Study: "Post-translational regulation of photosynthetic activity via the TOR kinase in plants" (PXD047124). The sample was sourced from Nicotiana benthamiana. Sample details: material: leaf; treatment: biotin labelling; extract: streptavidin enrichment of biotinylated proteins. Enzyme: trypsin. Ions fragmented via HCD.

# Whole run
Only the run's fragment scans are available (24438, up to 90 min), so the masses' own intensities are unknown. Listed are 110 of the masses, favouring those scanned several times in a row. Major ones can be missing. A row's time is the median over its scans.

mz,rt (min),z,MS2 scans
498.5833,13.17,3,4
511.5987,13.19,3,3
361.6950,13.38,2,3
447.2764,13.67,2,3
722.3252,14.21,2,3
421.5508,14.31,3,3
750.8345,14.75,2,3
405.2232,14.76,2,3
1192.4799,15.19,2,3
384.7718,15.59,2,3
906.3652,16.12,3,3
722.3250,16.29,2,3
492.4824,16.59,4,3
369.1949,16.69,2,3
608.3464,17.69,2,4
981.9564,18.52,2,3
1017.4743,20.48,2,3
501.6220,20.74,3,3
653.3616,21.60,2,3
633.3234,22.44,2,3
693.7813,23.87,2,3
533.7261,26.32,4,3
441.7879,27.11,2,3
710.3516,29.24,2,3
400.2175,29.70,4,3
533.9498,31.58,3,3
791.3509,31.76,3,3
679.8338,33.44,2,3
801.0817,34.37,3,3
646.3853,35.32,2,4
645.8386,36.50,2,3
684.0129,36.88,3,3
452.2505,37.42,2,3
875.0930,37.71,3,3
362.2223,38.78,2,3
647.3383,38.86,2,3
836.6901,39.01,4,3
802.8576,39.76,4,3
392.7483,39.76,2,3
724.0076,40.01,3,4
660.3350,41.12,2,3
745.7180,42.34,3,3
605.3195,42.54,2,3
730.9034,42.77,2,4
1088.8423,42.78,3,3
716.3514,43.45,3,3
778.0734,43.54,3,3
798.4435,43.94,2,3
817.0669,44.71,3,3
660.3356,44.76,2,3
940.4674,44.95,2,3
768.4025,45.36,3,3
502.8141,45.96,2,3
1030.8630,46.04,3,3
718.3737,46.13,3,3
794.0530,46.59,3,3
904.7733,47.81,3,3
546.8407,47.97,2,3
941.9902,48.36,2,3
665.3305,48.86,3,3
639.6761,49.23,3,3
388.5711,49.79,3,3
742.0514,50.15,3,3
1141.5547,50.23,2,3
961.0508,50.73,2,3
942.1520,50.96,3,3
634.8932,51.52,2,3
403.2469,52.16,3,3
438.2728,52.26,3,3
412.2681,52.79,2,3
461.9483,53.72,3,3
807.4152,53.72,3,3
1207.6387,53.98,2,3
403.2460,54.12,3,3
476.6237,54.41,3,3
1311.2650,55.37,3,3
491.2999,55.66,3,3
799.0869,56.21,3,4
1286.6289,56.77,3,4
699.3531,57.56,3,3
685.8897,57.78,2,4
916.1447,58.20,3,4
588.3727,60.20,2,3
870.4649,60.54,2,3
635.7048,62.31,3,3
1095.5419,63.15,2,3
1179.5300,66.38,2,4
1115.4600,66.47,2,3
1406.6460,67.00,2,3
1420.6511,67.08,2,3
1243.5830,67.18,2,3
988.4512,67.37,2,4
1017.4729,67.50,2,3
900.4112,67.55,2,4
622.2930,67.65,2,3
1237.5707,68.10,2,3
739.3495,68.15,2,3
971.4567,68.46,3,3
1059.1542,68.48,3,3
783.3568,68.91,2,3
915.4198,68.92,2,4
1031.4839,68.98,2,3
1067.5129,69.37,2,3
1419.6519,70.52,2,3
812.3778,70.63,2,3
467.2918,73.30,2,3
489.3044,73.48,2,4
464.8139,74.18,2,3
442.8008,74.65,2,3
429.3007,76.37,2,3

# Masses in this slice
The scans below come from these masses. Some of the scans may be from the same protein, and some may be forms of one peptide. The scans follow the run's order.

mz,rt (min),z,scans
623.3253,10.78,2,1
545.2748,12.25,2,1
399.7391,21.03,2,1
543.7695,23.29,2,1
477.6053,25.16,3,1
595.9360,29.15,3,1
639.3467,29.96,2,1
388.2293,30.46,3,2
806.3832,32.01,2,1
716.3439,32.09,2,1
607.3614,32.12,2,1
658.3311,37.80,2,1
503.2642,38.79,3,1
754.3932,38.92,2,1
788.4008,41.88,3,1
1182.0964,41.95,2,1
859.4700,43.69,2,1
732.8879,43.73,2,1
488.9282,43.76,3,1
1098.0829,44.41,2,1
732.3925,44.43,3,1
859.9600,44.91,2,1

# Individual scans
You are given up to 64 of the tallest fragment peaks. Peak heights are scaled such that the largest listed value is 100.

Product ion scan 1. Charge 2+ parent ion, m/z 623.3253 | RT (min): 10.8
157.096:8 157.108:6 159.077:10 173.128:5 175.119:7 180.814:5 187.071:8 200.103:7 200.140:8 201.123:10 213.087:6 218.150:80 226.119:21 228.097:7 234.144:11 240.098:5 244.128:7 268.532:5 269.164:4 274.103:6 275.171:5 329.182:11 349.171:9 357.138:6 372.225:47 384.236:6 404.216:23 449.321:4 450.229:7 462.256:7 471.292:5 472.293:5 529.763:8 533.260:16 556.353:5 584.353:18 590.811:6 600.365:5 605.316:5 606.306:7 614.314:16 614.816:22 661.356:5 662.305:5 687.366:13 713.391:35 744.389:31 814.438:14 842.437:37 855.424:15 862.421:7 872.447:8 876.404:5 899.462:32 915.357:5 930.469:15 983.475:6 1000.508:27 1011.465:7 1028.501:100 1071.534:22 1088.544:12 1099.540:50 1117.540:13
Assignment: RQVSIEEGEAK
Confidence: 99%
From: Ras-related protein RABH1b (LOC104217961, A0A1U7VXB5, Nicotiana sylvestris)
Fragment assignments: 159.077 is internal EG-CO, 187.071 is internal EG, 200.140 is y2-H2O, 201.123 is y2-NH3, 218.150 is y2, 329.182 is y3-H2O, 384.236 is b3, 404.216 is y4, 450.229 is b8 2+, 533.260 is y5, 584.353 is b5, 614.314 is parent-H2O 2+, 614.816 is parent-NH3 2+, 662.305 is y6, 713.391 is b6, 814.438 is a7, 842.437 is b7, 862.421 is y8, 899.462 is b8, 1000.508 is a9, 1011.465 is b9-NH3, 1028.501 is b9, 1071.534 is y10-H2O, 1099.540 is b10

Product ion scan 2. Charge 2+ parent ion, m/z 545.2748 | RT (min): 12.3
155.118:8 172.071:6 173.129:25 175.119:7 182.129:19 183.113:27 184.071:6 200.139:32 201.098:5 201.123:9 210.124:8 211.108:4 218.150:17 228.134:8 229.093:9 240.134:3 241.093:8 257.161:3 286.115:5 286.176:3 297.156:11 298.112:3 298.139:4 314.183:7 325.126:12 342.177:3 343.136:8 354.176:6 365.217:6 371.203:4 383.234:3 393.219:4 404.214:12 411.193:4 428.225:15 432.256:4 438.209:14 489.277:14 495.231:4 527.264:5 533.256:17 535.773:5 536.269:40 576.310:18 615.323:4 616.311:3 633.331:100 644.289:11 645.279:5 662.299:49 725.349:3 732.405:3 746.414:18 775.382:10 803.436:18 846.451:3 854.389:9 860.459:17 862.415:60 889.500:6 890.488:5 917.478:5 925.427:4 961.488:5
Relative to scan 1, the neutral mass is about 156.10 Da lighter. Recurring here: scan 1's y2, y4, y5, y6 and y8. Moved by the same mass: that scan's b3 to 228.134 (b2 here).
Assignment: QVSIEEGEAK
Confidence: 99%
From: Ras-related protein RABH1b (LOC104217961, A0A1U7VXB5, Nicotiana sylvestris)
Fragment assignments: 200.139 is a2, 201.123 is y2-NH3, 210.124 is b2-H2O, 211.108 is b2-NH3, 218.150 is y2, 228.134 is b2, 297.156 is b3-H2O, 298.139 is b3-NH3, 404.214 is y4, 533.256 is y5, 536.269 is parent-H2O 2+, 644.289 is y6-H2O, 662.299 is y6, 725.349 is b7-H2O, 775.382 is y7, 854.389 is b8-H2O, 862.415 is y8, 925.427 is b9-H2O, 961.488 is y9

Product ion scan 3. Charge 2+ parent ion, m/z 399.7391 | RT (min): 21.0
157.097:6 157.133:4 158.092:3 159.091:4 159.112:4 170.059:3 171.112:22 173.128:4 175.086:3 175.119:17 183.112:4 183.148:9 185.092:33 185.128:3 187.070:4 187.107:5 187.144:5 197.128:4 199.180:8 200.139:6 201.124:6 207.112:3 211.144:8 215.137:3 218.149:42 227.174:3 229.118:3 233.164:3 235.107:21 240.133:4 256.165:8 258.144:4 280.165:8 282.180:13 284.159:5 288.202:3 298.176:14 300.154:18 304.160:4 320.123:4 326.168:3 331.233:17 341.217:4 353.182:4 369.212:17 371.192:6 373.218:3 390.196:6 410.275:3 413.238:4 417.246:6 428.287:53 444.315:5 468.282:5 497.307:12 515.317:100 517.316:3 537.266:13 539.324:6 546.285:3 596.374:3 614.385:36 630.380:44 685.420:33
Assignment: (+42.01)-AAVSPLAK
Confidence: 99%
From: a variant or close relative of Ras-related protein RABH1b (LOC104217961, A0A1U7VXB5, Nicotiana sylvestris)
Fragment assignments: 157.097 is a2, 157.133 is internal LA-CO, 159.112 is internal VS-CO, 171.112 is internal AV, 183.148 is internal PL-CO, 185.092 is b2, 185.128 is internal LA, 187.107 is internal VS, 200.139 is y2-H2O, 201.124 is y2-NH3, 211.144 is internal PL, 218.149 is y2, 240.133 is internal AVS-H2O, 256.165 is a3, 258.144 is internal AVS, 280.165 is internal SPL-H2O, 282.180 is internal PLA, 284.159 is b3, 298.176 is internal SPL, 331.233 is y3, 353.182 is b4-H2O, 369.212 is internal SPLA, 371.192 is b4, 410.275 is y4-H2O, 428.287 is y4, 497.307 is y5-H2O, 515.317 is y5, 596.374 is y6-H2O, 614.385 is y6, 685.420 is y7

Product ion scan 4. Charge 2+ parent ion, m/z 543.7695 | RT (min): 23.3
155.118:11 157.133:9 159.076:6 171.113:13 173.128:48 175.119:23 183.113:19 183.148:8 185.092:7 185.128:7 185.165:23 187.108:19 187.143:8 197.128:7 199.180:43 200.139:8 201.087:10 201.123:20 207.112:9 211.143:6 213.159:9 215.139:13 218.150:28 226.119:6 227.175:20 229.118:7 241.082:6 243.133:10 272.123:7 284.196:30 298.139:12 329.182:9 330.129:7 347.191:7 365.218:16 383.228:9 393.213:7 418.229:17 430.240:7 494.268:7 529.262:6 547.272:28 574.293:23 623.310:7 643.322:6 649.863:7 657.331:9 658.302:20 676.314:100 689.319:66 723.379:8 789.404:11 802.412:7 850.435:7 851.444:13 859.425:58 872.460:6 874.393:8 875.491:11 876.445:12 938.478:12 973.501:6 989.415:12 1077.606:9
Assignment: (-17.03)-QVSIEEAEAK
Confidence: 99%
From: a variant or close relative of Ras-related protein RABH1b (LOC104217961, A0A1U7VXB5, Nicotiana sylvestris)
Fragment assignments: 183.113 is a2, 200.139 is y2-H2O, 201.123 is y2-NH3, 218.150 is y2, 272.123 is internal AEA, 298.139 is b3, 329.182 is y3-H2O, 330.129 is internal EEA, 347.191 is y3, 393.213 is b4-H2O, 418.229 is y4, 529.262 is y5-H2O, 547.272 is y5, 658.302 is y6-H2O, 676.314 is y6, 789.404 is y7

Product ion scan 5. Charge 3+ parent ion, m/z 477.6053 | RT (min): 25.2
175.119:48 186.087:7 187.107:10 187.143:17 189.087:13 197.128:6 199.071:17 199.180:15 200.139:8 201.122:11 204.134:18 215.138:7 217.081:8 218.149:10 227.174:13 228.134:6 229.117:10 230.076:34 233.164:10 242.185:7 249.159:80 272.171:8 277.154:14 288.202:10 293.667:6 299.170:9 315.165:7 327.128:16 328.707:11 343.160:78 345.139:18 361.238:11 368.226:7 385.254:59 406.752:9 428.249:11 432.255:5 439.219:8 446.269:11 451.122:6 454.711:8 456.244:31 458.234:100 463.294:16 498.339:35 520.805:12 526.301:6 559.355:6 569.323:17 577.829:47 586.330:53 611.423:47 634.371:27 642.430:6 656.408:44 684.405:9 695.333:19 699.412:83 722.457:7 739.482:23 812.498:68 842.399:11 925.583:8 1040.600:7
Assignment: YLNDIIIKPADR
Confidence: 99%
From: alpha-1,2-Mannosidase (LOC104249918, A0A1U7Z042, Nicotiana sylvestris)
Fragment assignments: 175.119 is y1, 199.180 is internal II-CO, 200.139 is internal LN-CO, 201.122 is internal DI-CO, 227.174 is internal II, 228.134 is internal LN, 229.117 is internal DI, 230.076 is internal ND, 242.185 is internal IK, 249.159 is a2, 277.154 is b2, 293.667 is y5 2+, 343.160 is internal LND, 406.752 is y7 2+, 456.244 is internal LNDI, 458.234 is y4, 463.294 is y8 2+, 520.805 is y9 2+, 577.829 is y10 2+, 586.330 is y5, 634.371 is y11 2+, 699.412 is y6, 812.498 is y7, 925.583 is y8, 1040.600 is y9
Another precursor seems to contribute: QGIPLITGR, 2+, precursor 477.79. Ions: 186.087 is b2, 299.170 is b3, 446.269 is y4, 559.355 is y5, 656.408 is y6

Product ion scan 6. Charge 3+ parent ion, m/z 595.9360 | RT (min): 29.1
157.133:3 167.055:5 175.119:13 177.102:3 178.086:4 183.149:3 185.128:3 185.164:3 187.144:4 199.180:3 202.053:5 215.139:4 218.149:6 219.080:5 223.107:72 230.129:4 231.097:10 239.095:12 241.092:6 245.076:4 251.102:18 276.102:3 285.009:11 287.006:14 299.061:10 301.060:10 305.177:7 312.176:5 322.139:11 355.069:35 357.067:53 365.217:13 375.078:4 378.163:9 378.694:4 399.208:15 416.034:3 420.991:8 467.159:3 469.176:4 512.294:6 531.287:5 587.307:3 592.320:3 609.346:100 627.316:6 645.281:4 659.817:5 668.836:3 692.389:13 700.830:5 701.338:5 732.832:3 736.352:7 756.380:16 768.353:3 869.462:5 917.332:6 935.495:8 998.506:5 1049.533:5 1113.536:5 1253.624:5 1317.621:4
Assignment: SYAM(+15.99)GFDELM(+15.99)PLSHR
Confidence: 99%
From: alpha-1,2-Mannosidase (LOC104249918, A0A1U7Z042, Nicotiana sylvestris)
Fragment assignments: 175.119 is y1, 219.080 is internal AM(+15.99), 223.107 is a2, 245.076 is internal DE, 251.102 is b2, 276.102 is internal AM(+15.99)G, 305.177 is y5 2+, 312.176 is y2, 322.139 is b3, 378.694 is y6 2+, 399.208 is y3, 467.159 is internal M(+15.99)GFD, 469.176 is b4, 512.294 is y4, 592.320 is y5-NH3, 609.346 is y5, 700.830 is y12-CH4SO 2+, 701.338 is y12-CH4SO 2+ M+1, 732.832 is y12 2+, 736.352 is y13-CH4SO 2+, 756.380 is y6, 768.353 is y13 2+, 869.462 is y7, 917.332 is b8, 998.506 is y8, 1049.533 is y9-CH4SO, 1113.536 is y9, 1253.624 is y11-CH4SO, 1317.621 is y11

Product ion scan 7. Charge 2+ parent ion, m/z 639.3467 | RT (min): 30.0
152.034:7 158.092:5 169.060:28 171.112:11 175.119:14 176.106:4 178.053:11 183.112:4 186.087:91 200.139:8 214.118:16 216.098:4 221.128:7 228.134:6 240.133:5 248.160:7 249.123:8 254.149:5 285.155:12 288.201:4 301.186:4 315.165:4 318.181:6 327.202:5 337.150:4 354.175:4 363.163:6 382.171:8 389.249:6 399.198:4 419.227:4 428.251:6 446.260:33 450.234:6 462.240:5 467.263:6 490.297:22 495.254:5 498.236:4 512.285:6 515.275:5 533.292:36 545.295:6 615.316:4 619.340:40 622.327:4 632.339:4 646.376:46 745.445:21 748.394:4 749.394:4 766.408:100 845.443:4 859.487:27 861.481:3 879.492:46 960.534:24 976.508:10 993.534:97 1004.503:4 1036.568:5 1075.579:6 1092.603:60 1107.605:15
Assignment: GQVNLFETTIR
Confidence: 99%
From: alpha-1,2-Mannosidase (LOC104249918, A0A1U7Z042, Nicotiana sylvestris)
Fragment assignments: 158.092 is a2, 169.060 is b2-NH3, 175.119 is y1, 186.087 is b2, 200.139 is internal QV-CO, 214.118 is internal VN, 228.134 is internal QV, 285.155 is b3, 288.201 is y2, 327.202 is internal VNL, 382.171 is b4-NH3, 389.249 is y3, 399.198 is b4, 490.297 is y4, 495.254 is b5-NH3, 512.285 is b5, 619.340 is y5, 748.394 is y6-H2O, 766.408 is y6, 861.481 is y7-H2O, 879.492 is y7, 976.508 is y8-NH3, 993.534 is y8, 1075.579 is y9-NH3, 1092.603 is y9
Another precursor seems to contribute: GIFTNVISPTTK, 2+, precursor 639.36. Ions: 171.112 is b2, 248.160 is y2, 318.181 is b3, 419.227 is b4, 446.260 is y4, 533.292 is y5, 632.339 is b6, 646.376 is y6, 745.445 is y7, 859.487 is y8, 960.534 is y9, 1107.605 is y10

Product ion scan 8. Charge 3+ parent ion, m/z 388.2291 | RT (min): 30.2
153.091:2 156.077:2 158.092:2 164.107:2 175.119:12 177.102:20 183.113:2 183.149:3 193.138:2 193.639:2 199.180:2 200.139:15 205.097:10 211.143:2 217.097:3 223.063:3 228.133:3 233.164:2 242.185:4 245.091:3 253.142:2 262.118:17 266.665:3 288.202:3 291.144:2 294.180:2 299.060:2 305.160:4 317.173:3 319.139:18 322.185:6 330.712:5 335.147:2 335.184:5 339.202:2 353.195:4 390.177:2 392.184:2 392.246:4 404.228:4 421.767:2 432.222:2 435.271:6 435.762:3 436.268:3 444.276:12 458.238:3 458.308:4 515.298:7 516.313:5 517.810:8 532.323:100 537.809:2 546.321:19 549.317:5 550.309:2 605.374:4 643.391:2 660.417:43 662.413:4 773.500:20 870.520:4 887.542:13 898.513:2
Assignment: AGFNIKPLFR
Confidence: 99%
From: Ras-related protein RABH1b (LOC104217961, A0A1U7VXB5, Nicotiana sylvestris)
Fragment assignments: 158.092 is y1-NH3, 175.119 is y1, 177.102 is internal GF-CO, 183.149 is internal PL-CO, 200.139 is internal NI-CO, 205.097 is internal GF, 211.143 is internal PL, 228.133 is internal NI, 242.185 is internal IK, 262.118 is internal FN, 266.665 is y4 2+, 305.160 is y2-NH3, 319.139 is internal GFN, 322.185 is y2, 330.712 is y5 2+, 390.177 is b4, 432.222 is internal GFNI, 435.271 is y3, 435.762 is y7-NH3 2+, 436.268 is y7-NH3 2+ M+1, 444.276 is y7 2+, 515.298 is y4-NH3, 517.810 is y8 2+, 532.323 is y4, 537.809 is y9-NH3 2+, 546.321 is y9 2+, 643.391 is y5-NH3, 660.417 is y5, 773.500 is y6, 870.520 is y7-NH3, 887.542 is y7

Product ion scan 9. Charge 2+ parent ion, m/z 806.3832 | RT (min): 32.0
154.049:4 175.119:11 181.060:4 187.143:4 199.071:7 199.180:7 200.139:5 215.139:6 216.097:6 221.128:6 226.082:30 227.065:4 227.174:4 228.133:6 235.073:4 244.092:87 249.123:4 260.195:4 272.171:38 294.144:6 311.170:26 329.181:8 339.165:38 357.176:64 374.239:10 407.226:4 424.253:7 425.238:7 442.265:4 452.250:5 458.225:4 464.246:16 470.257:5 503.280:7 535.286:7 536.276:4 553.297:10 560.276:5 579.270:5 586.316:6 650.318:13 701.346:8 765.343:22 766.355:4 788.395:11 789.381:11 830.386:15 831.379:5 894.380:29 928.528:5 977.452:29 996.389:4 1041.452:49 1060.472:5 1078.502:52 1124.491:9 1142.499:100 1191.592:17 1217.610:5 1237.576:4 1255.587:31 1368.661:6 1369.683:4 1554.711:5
Assignment: ENLLTFEDM(+15.99)ENLK
Confidence: 99%
From: alpha-1,2-Mannosidase (LOC104249918, A0A1U7Z042, Nicotiana sylvestris)
Fragment assignments: 187.143 is internal LT-CO, 199.180 is internal LL-CO, 200.139 is internal NL-CO, 215.139 is internal LT, 216.097 is a2, 221.128 is internal TF-CO, 226.082 is b2-H2O, 227.065 is b2-NH3, 227.174 is internal LL, 228.133 is internal NL, 244.092 is b2, 249.123 is internal TF, 260.195 is y2, 329.181 is a3, 339.165 is b3-H2O, 357.176 is b3, 374.239 is y3, 442.265 is a4, 452.250 is b4-H2O, 470.257 is b4, 503.280 is y4, 553.297 is b5-H2O, 586.316 is y5-CH4SO, 650.318 is y5, 701.346 is b6-NH3, 765.343 is y6, 830.386 is b7-NH3, 894.380 is y7, 977.452 is y8-CH4SO, 1041.452 is y8, 1078.502 is y9-CH4SO, 1124.491 is y9-H2O, 1142.499 is y9, 1191.592 is y10-CH4SO, 1237.576 is y10-H2O, 1255.587 is y10, 1368.661 is y11

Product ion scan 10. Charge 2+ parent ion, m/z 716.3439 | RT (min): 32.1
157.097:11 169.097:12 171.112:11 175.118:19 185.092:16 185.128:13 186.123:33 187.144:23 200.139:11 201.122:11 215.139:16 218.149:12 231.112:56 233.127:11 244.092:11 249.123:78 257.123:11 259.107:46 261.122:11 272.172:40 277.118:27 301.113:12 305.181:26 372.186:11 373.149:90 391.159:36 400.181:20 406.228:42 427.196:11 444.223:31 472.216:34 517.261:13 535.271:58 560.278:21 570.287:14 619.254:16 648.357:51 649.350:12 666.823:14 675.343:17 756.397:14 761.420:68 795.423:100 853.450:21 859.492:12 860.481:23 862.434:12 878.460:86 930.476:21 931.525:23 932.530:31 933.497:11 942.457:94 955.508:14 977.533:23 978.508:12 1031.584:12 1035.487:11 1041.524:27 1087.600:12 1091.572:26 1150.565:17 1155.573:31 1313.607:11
Assignment: EFNVM(+15.99)FIETSAK
Confidence: 99%
From: a variant or close relative of Ras-related protein RABH1b (LOC104217961, A0A1U7VXB5, Nicotiana sylvestris)
Fragment assignments: 200.139 is y2-H2O, 201.122 is y2-NH3, 218.149 is y2, 249.123 is a2, 259.107 is b2-H2O, 277.118 is b2, 305.181 is y3, 373.149 is b3-H2O, 391.159 is b3, 406.228 is y4, 472.216 is b4-H2O, 517.261 is y5-H2O, 535.271 is y5, 619.254 is b5-H2O, 648.357 is y6, 795.423 is y7, 878.460 is y8-CH4SO, 942.457 is y8, 977.533 is y9-CH4SO, 1041.524 is y9, 1091.572 is y10-CH4SO, 1155.573 is y10

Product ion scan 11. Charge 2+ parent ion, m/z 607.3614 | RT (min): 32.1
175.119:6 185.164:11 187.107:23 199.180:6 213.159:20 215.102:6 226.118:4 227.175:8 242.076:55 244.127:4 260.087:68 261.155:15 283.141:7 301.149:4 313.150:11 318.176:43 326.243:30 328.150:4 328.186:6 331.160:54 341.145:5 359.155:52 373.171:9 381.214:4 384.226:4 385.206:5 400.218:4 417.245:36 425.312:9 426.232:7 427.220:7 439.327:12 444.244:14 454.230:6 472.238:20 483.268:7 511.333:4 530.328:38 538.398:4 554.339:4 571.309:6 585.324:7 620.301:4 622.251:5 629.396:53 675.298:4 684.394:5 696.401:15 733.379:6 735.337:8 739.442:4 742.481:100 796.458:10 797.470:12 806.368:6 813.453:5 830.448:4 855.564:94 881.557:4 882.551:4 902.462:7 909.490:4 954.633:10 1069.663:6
Assignment: GSDVIIVLVGNK
Confidence: 99%
From: Ras-related protein RABH1b (LOC104217961, A0A1U7VXB5, Nicotiana sylvestris)
Fragment assignments: 185.164 is internal VI-CO, 187.107 is internal DV-CO, 199.180 is internal II-CO, 213.159 is internal VI, 215.102 is internal DV, 227.175 is internal II, 242.076 is b3-H2O, 244.127 is y2-NH3, 260.087 is b3, 261.155 is y2, 301.149 is y3-NH3, 318.176 is y3, 326.243 is internal VII, 328.186 is internal DVI, 331.160 is a4, 341.145 is b4-H2O, 359.155 is b4, 384.226 is internal LVGN, 400.218 is y4-NH3, 417.245 is y4, 425.312 is internal VIIV, 439.327 is internal IIVL, 444.244 is a5, 454.230 is b5-H2O, 472.238 is b5, 530.328 is y5, 585.324 is b6, 629.396 is y6, 684.394 is b7, 742.481 is y7, 797.470 is b8, 855.564 is y8, 954.633 is y9, 1069.663 is y10

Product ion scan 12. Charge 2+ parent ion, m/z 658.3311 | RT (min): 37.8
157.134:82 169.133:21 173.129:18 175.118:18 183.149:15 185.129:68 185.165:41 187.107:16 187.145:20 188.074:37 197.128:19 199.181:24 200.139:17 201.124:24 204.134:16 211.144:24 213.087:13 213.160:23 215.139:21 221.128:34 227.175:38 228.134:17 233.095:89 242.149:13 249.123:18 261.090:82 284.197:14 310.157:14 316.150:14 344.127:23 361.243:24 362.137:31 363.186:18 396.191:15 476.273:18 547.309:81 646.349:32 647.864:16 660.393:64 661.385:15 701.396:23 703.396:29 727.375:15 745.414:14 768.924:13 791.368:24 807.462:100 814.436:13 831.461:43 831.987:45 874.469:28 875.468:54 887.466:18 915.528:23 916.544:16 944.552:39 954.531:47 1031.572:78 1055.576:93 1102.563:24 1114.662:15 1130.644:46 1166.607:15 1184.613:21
Assignment: METFFLGETLK
Confidence: 99%
From: alpha-1,2-Mannosidase (LOC104249918, A0A1U7Z042, Nicotiana sylvestris)
Fragment assignments: 233.095 is a2, 261.090 is b2, 344.127 is b3-H2O, 361.243 is y3, 362.137 is b3, 396.191 is internal TFF, 547.309 is y5, 660.393 is y6, 807.462 is y7, 954.531 is y8, 1055.576 is y9, 1166.607 is y10-H2O, 1184.613 is y10
Another precursor seems to contribute: AIVSLQNLLSEK, 2+, precursor 657.88. Ions: 185.129 is b2, 284.197 is b3, 363.186 is y3, 476.273 is y4, 703.396 is y6, 831.461 is y7, 1031.572 is y9, 1130.644 is y10

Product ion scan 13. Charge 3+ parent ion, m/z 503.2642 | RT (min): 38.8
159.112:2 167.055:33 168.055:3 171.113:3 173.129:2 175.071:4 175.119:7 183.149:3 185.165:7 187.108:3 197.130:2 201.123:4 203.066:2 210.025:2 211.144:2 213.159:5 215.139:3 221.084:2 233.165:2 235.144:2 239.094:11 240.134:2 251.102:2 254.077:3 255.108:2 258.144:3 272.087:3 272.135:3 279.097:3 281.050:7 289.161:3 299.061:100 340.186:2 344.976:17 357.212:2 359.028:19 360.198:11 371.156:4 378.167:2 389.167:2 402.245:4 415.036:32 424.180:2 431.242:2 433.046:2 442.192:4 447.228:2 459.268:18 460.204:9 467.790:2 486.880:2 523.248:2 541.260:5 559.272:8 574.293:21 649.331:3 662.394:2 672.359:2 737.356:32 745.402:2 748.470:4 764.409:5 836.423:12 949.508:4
Assignment: DSSVAVIVYDVANR
Confidence: 99%
From: a variant or close relative of Ras-related protein RABH1b (LOC104217961, A0A1U7VXB5, Nicotiana sylvestris)
Fragment assignments: 175.071 is a2, 175.119 is y1, 203.066 is b2, 240.134 is internal SVA-H2O, 258.144 is internal SVA, 272.087 is b3-H2O, 272.135 is y2-NH3, 289.161 is y2, 357.212 is internal SVAV, 360.198 is y3, 371.156 is b4-H2O, 378.167 is internal VYD, 389.167 is b4, 442.192 is b5-H2O, 459.268 is y4, 460.204 is b5, 541.260 is b6-H2O, 559.272 is b6, 574.293 is y5, 672.359 is b7, 737.356 is y6, 836.423 is y7, 949.508 is y8

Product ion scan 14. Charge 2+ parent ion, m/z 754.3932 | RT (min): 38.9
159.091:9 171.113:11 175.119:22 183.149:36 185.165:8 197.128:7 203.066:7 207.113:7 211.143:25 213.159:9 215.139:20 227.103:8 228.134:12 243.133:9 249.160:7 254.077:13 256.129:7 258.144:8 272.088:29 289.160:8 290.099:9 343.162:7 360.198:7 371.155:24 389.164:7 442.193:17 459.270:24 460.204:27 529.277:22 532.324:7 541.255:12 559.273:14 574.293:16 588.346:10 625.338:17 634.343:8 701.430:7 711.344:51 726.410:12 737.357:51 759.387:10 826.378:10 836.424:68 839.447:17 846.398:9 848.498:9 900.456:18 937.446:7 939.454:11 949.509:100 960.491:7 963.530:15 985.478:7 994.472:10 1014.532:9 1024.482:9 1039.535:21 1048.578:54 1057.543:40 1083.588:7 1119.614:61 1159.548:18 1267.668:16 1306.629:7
The same neutral mass as scan 13, at another charge and at about the same time. The peaks in common include that scan's y1, y2, y3, y4, y5, y6, y7 and y8.
Assignment: DSSVAVIVYDVANR
Confidence: 99%
From: a variant or close relative of Ras-related protein RABH1b (LOC104217961, A0A1U7VXB5, Nicotiana sylvestris)
Fragment assignments: 171.113 is internal VA, 175.119 is y1, 185.165 is internal VI-CO, 203.066 is b2, 213.159 is internal VI, 258.144 is internal SVA, 272.088 is b3-H2O, 289.160 is y2, 290.099 is b3, 360.198 is y3, 371.155 is b4-H2O, 389.164 is b4, 442.193 is b5-H2O, 459.270 is y4, 460.204 is b5, 541.255 is b6-H2O, 559.273 is b6, 574.293 is y5, 737.357 is y6, 836.424 is y7, 949.509 is y8, 1048.578 is y9, 1119.614 is y10

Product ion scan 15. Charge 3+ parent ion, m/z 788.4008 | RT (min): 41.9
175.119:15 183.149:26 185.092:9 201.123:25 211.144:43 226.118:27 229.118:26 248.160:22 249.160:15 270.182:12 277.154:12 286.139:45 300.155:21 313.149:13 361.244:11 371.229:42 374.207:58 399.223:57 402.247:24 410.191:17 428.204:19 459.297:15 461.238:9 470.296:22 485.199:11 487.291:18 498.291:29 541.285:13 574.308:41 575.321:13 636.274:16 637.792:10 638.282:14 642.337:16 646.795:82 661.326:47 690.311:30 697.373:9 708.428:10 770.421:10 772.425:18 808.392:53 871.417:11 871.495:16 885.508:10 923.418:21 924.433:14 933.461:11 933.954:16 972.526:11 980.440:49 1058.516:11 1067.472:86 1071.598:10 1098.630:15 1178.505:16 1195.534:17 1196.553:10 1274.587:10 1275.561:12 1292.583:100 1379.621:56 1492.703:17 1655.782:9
Assignment: VEGLVPIYISPQSGDFSGDNIR
Confidence: 99%
From: alpha-1,2-Mannosidase (LOC104249918, A0A1U7Z042, Nicotiana sylvestris)
Fragment assignments: 175.119 is y1, 183.149 is internal PI-CO, 185.092 is internal SP, 201.123 is a2, 211.144 is internal PI, 226.118 is internal PQ, 229.118 is b2, 249.160 is internal IY-CO, 270.182 is internal GLV, 277.154 is internal IY, 286.139 is b3, 300.155 is internal EGL, 313.149 is internal SPQ, 371.229 is a4, 374.207 is internal PIY, 399.223 is b4, 402.247 is y3, 461.238 is internal YISP, 470.296 is a5, 485.199 is internal PQSGD, 487.291 is internal PIYI, 498.291 is b5, 637.792 is y12-H2O 2+, 638.282 is y12-NH3 2+, 646.795 is y12 2+, 661.326 is y6, 690.311 is y13 2+, 708.428 is b7, 808.392 is y7, 871.495 is b8, 923.418 is y8, 933.461 is y17 2+, 980.440 is y9, 1067.472 is y10, 1071.598 is b10, 1178.505 is y11-NH3, 1195.534 is y11, 1275.561 is y12-NH3, 1292.583 is y12, 1379.621 is y13, 1492.703 is y14

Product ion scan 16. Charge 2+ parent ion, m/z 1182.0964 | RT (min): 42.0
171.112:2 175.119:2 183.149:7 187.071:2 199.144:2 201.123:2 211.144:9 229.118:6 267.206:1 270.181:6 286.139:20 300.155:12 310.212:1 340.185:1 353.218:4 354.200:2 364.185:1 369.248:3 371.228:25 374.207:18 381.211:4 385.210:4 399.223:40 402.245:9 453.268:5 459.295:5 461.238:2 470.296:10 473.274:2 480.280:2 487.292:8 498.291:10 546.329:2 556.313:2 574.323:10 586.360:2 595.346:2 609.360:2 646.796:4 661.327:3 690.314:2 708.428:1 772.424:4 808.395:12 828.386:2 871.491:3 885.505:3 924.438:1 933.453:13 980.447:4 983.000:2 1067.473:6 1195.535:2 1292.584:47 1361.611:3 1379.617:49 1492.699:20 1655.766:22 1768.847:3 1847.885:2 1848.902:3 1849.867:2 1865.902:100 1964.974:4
The same neutral mass as scan 15, at another charge and at about the same time. The peaks in common include that scan's y10, y11, y12, y12 2+, y13, y13 2+, y14 and y17 2+.
Assignment: VEGLVPIYISPQSGDFSGDNIR
Confidence: 99%
From: alpha-1,2-Mannosidase (LOC104249918, A0A1U7Z042, Nicotiana sylvestris)
Fragment assignments: 171.112 is internal GL, 175.119 is y1, 183.149 is internal PI-CO, 187.071 is internal EG, 201.123 is a2, 211.144 is internal PI, 229.118 is b2, 270.181 is internal GLV, 286.139 is b3, 300.155 is internal EGL, 310.212 is internal LVP, 364.185 is internal YIS, 371.228 is a4, 374.207 is internal PIY, 381.211 is b4-H2O, 399.223 is b4, 402.245 is y3, 461.238 is internal YISP, 470.296 is a5, 473.274 is internal VPIY, 480.280 is b5-H2O, 487.292 is internal PIYI, 498.291 is b5, 574.323 is internal PIYIS, 595.346 is b6, 646.796 is y12 2+, 661.327 is y6, 690.314 is y13 2+, 708.428 is b7, 808.395 is y7, 828.386 is y15 2+, 871.491 is b8, 933.453 is y17 2+, 980.447 is y9, 1067.473 is y10, 1195.535 is y11, 1292.584 is y12, 1361.611 is y13-H2O, 1379.617 is y13, 1492.699 is y14, 1655.766 is y15, 1768.847 is y16, 1847.885 is y17-H2O, 1848.902 is y17-H2O M+1, 1865.902 is y17, 1964.974 is y18

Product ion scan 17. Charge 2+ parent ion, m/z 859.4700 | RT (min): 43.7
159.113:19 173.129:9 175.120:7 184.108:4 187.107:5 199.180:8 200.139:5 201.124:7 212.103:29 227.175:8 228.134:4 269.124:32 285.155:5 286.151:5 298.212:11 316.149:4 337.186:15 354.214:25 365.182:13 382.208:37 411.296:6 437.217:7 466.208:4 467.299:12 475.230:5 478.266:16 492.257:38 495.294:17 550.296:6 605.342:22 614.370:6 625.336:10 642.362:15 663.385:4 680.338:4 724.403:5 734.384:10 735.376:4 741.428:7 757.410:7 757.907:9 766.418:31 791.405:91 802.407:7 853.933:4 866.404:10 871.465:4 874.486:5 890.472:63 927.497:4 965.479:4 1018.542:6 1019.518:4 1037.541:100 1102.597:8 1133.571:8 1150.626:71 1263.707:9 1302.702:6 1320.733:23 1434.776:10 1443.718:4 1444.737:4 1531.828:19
Assignment: SVPNGLLFVGELPYGR
Confidence: 99%
From: alpha-1,2-Mannosidase (LOC104249918, A0A1U7Z042, Nicotiana sylvestris)
Fragment assignments: 159.113 is a2, 175.120 is y1, 184.108 is internal PN-CO, 187.107 is b2, 199.180 is internal LL-CO, 212.103 is internal PN, 227.175 is internal LL, 269.124 is internal PNG, 285.155 is internal NGL, 382.208 is internal PNGL, 437.217 is b5-H2O, 475.230 is y4-NH3, 492.257 is y4, 495.294 is internal PNGLL, 550.296 is b6-H2O, 605.342 is y5, 642.362 is internal PNGLLF, 663.385 is b7-H2O, 734.384 is y6, 757.410 is y14-H2O 2+, 757.907 is y14-NH3 2+, 766.418 is y14 2+, 791.405 is y7, 890.472 is y8, 1037.541 is y9, 1150.626 is y10, 1263.707 is y11, 1320.733 is y12, 1434.776 is y13, 1531.828 is y14

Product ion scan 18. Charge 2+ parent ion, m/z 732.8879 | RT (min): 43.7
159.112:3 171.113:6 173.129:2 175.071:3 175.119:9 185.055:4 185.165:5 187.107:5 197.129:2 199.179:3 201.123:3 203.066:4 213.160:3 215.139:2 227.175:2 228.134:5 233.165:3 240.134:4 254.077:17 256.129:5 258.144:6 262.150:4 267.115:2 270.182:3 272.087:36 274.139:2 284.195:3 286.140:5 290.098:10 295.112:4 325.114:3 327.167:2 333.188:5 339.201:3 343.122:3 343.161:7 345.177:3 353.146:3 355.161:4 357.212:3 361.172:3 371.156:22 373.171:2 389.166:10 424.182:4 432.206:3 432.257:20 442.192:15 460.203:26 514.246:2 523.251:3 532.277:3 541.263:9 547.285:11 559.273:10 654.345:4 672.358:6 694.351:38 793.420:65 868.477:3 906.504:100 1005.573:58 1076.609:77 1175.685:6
Assignment: DSSVAVIVFDVASR
Confidence: 99%
From: Ras-related protein RABH1b (LOC104217961, A0A1U7VXB5, Nicotiana sylvestris)
Fragment assignments: 159.112 is internal SV-CO, 171.113 is internal VA, 175.071 is a2, 175.119 is y1, 185.055 is b2-H2O, 185.165 is internal VI-CO, 187.107 is internal SV, 203.066 is b2, 213.160 is internal VI, 240.134 is internal SVA-H2O, 256.129 is internal SSV-H2O, 258.144 is internal SVA, 262.150 is y2, 270.182 is internal VAV, 272.087 is b3-H2O, 274.139 is internal SSV, 284.195 is internal AVI, 286.140 is internal DVA, 290.098 is b3, 333.188 is y3, 345.177 is internal SSVA, 357.212 is internal SVAV, 361.172 is a4, 371.156 is b4-H2O, 373.171 is internal DVAS, 389.166 is b4, 432.206 is a5, 432.257 is y4, 442.192 is b5-H2O, 460.203 is b5, 541.263 is b6-H2O, 547.285 is y5, 559.273 is b6, 654.345 is b7-H2O, 672.358 is b7, 694.351 is y6, 793.420 is y7, 906.504 is y8, 1005.573 is y9, 1076.609 is y10, 1175.685 is y11

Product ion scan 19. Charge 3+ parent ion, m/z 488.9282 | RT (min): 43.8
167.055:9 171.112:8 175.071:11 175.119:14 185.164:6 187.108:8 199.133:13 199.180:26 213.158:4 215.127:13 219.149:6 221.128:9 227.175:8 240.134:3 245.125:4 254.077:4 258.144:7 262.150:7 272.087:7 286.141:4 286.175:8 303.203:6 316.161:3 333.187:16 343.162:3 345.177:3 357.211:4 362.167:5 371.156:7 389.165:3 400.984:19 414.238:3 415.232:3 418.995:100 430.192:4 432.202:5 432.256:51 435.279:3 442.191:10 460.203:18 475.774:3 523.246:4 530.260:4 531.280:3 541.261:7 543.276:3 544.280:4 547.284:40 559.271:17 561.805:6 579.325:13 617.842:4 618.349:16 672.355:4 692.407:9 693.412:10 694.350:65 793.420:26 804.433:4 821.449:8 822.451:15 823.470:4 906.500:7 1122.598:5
Same neutral mass as scan 18, at another charge and at about the same time. Shared peaks include that scan's y1, y2, y3, y4, y5, y6, y7 and y8.
Assignment: DSSVAVIVFDVASR
Confidence: 99%
From: Ras-related protein RABH1b (LOC104217961, A0A1U7VXB5, Nicotiana sylvestris)
Fragment assignments: 171.112 is internal VA, 175.071 is a2, 175.119 is y1, 185.164 is internal VI-CO, 187.108 is internal SV, 213.158 is internal VI, 240.134 is internal SVA-H2O, 245.125 is y2-NH3, 258.144 is internal SVA, 262.150 is y2, 272.087 is b3-H2O, 286.141 is internal DVA, 316.161 is y3-NH3, 333.187 is y3, 345.177 is internal SSVA, 357.211 is internal SVAV, 371.156 is b4-H2O, 389.165 is b4, 415.232 is y4-NH3, 432.256 is y4, 442.191 is b5-H2O, 460.203 is b5, 530.260 is y5-NH3, 531.280 is a6, 541.261 is b6-H2O, 547.284 is y5, 559.271 is b6, 672.355 is b7, 694.350 is y6, 793.420 is y7, 906.500 is y8

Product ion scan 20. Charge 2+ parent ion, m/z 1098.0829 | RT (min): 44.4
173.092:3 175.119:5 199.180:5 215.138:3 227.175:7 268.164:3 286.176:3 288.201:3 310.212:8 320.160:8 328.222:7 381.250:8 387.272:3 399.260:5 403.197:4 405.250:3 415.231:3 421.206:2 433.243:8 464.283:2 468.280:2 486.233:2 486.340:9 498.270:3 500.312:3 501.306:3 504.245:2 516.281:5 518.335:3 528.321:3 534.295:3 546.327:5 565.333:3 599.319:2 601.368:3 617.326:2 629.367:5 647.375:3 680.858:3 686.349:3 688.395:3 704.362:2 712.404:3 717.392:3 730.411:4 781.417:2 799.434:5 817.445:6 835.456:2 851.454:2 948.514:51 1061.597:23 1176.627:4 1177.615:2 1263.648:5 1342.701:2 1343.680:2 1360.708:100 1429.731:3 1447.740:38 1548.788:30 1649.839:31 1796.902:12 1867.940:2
Assignment: LLTAFTTSPSDIPYSDVVLR
Confidence: 99%
From: alpha-1,2-Mannosidase (LOC104249918, A0A1U7Z042, Nicotiana sylvestris)
Fragment assignments: 173.092 is internal TA, 175.119 is y1, 199.180 is a2, 215.138 is internal LT, 227.175 is b2, 268.164 is internal LTA-H2O, 286.176 is internal LTA, 288.201 is y2, 310.212 is b3-H2O, 320.160 is internal TAF, 328.222 is b3, 381.250 is b4-H2O, 387.272 is y3, 399.260 is b4, 421.206 is internal TAFT, 433.243 is internal LTAF, 486.340 is y4, 518.335 is a5, 528.321 is b5-H2O, 546.327 is b5, 601.368 is y5, 629.367 is b6-H2O, 647.375 is b6, 680.858 is y12 2+, 688.395 is y6, 730.411 is b7-H2O, 817.445 is b8-H2O, 835.456 is b8, 851.454 is y7, 948.514 is y8, 1061.597 is y9, 1176.627 is y10, 1263.648 is y11, 1342.701 is y12-H2O, 1343.680 is y12-NH3, 1360.708 is y12, 1429.731 is y13-H2O, 1447.740 is y13, 1548.788 is y14, 1649.839 is y15, 1796.902 is y16, 1867.940 is y17

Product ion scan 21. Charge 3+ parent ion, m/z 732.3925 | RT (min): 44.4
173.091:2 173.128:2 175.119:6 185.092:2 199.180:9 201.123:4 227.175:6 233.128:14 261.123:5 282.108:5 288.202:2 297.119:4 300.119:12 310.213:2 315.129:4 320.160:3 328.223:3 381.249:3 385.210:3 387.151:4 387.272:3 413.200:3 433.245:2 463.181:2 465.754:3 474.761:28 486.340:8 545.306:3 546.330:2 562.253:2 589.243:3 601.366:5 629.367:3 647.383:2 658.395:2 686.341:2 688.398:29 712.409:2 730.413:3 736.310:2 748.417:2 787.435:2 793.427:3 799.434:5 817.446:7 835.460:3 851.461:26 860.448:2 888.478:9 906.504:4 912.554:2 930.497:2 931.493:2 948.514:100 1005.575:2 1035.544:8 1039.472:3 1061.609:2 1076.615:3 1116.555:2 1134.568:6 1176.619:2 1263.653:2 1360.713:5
Same neutral mass as scan 20, at another charge and at about the same time. The peaks in common include scan 20's y4, y5, y6, y7, y8, y10, y11 and y12.
Assignment: LLTAFTTSPSDIPYSDVVLR
Confidence: 99%
From: alpha-1,2-Mannosidase (LOC104249918, A0A1U7Z042, Nicotiana sylvestris)
Fragment assignments: 173.091 is internal TA, 175.119 is y1, 185.092 is internal SP, 199.180 is a2, 227.175 is b2, 233.128 is internal PY-CO, 261.123 is internal PY, 282.108 is internal PSD-H2O, 288.202 is y2, 300.119 is internal PSD, 310.213 is b3-H2O, 320.160 is internal TAF, 328.223 is b3, 381.249 is b4-H2O, 387.151 is internal SPSD, 387.272 is y3, 413.200 is internal PSDI, 433.245 is internal LTAF, 463.181 is internal PYSD, 465.754 is y8-H2O 2+, 474.761 is y8 2+, 486.340 is y4, 546.330 is b5, 562.253 is internal PYSDV, 601.366 is y5, 629.367 is b6-H2O, 688.398 is y6, 730.413 is b7-H2O, 748.417 is b7, 817.446 is b8-H2O, 835.460 is b8, 851.461 is y7, 930.497 is y8-H2O, 931.493 is y8-NH3, 948.514 is y8, 1116.555 is b11-H2O, 1134.568 is b11, 1176.619 is y10, 1263.653 is y11, 1360.713 is y12

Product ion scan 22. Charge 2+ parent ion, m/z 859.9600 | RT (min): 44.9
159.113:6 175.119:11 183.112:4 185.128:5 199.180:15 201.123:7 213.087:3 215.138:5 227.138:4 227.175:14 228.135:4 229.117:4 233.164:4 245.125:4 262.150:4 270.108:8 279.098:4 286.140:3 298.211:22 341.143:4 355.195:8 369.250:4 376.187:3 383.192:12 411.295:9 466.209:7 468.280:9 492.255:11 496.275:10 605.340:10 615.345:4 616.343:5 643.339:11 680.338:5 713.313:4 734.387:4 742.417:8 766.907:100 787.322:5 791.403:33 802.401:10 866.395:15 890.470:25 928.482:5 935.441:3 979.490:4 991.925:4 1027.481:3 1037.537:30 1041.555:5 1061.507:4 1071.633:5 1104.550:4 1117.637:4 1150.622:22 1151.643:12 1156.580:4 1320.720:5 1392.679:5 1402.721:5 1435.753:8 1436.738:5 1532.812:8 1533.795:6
Against scan 17, the neutral mass is about 0.98 Da heavier. The peaks in common include scan 17's y4, y5, y6, y7, y8, y9, y10 and y12. Shifted by that mass, divided by the ion's charge: that scan's y13 to 1435.753, y14 to 1532.812, y14 2+ to 766.907.
Assignment: SVPN(+0.98)GLLFVGELPYGR
Confidence: 90%
From: alpha-1,2-Mannosidase (LOC104249918, A0A1U7Z042, Nicotiana sylvestris)
Fragment assignments: 159.113 is a2, 175.119 is y1, 199.180 is internal LL-CO, 213.087 is internal PN(+0.98), 227.175 is internal LL, 270.108 is internal PN(+0.98)G, 286.140 is internal N(+0.98)GL, 383.192 is internal PN(+0.98)GL, 492.255 is y4, 496.275 is internal PN(+0.98)GLL, 605.340 is y5, 643.339 is internal PN(+0.98)GLLF, 734.387 is y6, 766.907 is y14 2+, 791.403 is y7, 890.470 is y8, 1037.537 is y9, 1150.622 is y10, 1320.720 is y12, 1435.753 is y13, 1532.812 is y14

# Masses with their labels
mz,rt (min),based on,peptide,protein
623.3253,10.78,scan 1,RQVSIEEGEAK,Ras-related protein RABH1b (A0A1U7VXB5)
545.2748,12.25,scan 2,QVSIEEGEAK,Ras-related protein RABH1b (A0A1U7VXB5)
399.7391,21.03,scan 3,(+42.01)-AAVSPLAK,a variant or close relative of Ras-related protein RABH1b (A0A1U7VXB5)
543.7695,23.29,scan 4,(-17.03)-QVSIEEAEAK,a variant or close relative of Ras-related protein RABH1b (A0A1U7VXB5)
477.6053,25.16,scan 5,YLNDIIIKPADR,"alpha-1,2-Mannosidase (A0A1U7Z042)"
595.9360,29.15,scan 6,SYAM(+15.99)GFDELM(+15.99)PLSHR,"alpha-1,2-Mannosidase (A0A1U7Z042)"
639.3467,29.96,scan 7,GQVNLFETTIR,"alpha-1,2-Mannosidase (A0A1U7Z042)"
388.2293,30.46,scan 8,AGFNIKPLFR,Ras-related protein RABH1b (A0A1U7VXB5)
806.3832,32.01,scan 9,ENLLTFEDM(+15.99)ENLK,"alpha-1,2-Mannosidase (A0A1U7Z042)"
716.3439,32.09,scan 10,EFNVM(+15.99)FIETSAK,a variant or close relative of Ras-related protein RABH1b (A0A1U7VXB5)
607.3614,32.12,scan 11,GSDVIIVLVGNK,Ras-related protein RABH1b (A0A1U7VXB5)
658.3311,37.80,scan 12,METFFLGETLK,"alpha-1,2-Mannosidase (A0A1U7Z042)"
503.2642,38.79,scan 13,DSSVAVIVYDVANR,a variant or close relative of Ras-related protein RABH1b (A0A1U7VXB5)
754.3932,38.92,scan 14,DSSVAVIVYDVANR,a variant or close relative of Ras-related protein RABH1b (A0A1U7VXB5)
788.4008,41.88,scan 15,VEGLVPIYISPQSGDFSGDNIR,"alpha-1,2-Mannosidase (A0A1U7Z042)"
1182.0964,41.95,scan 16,VEGLVPIYISPQSGDFSGDNIR,"alpha-1,2-Mannosidase (A0A1U7Z042)"
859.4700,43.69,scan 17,SVPNGLLFVGELPYGR,"alpha-1,2-Mannosidase (A0A1U7Z042)"
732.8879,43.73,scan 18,DSSVAVIVFDVASR,Ras-related protein RABH1b (A0A1U7VXB5)
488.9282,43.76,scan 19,DSSVAVIVFDVASR,Ras-related protein RABH1b (A0A1U7VXB5)
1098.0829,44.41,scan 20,LLTAFTTSPSDIPYSDVVLR,"alpha-1,2-Mannosidase (A0A1U7Z042)"
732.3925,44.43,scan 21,LLTAFTTSPSDIPYSDVVLR,"alpha-1,2-Mannosidase (A0A1U7Z042)"
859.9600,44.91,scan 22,SVPN(+0.98)GLLFVGELPYGR,"alpha-1,2-Mannosidase (A0A1U7Z042)"

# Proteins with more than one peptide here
- Scans 1, 2, 3, 4, 8, 10, 11, 13, 14, 18 and 19: 9 peptides of Ras-related protein RABH1b (LOC104217961, A0A1U7VXB5, Nicotiana sylvestris) or of its close relatives.
- Scans 5, 6, 7, 9, 12, 15, 16, 17, 20, 21 and 22: 8 peptides of alpha-1,2-Mannosidase (LOC104249918, A0A1U7Z042, Nicotiana sylvestris). These scans cover residues 153-167, 214-224, 265-284, 337-358, 404-419, 454-466, 512-523 and 586-596 of its 629 residues.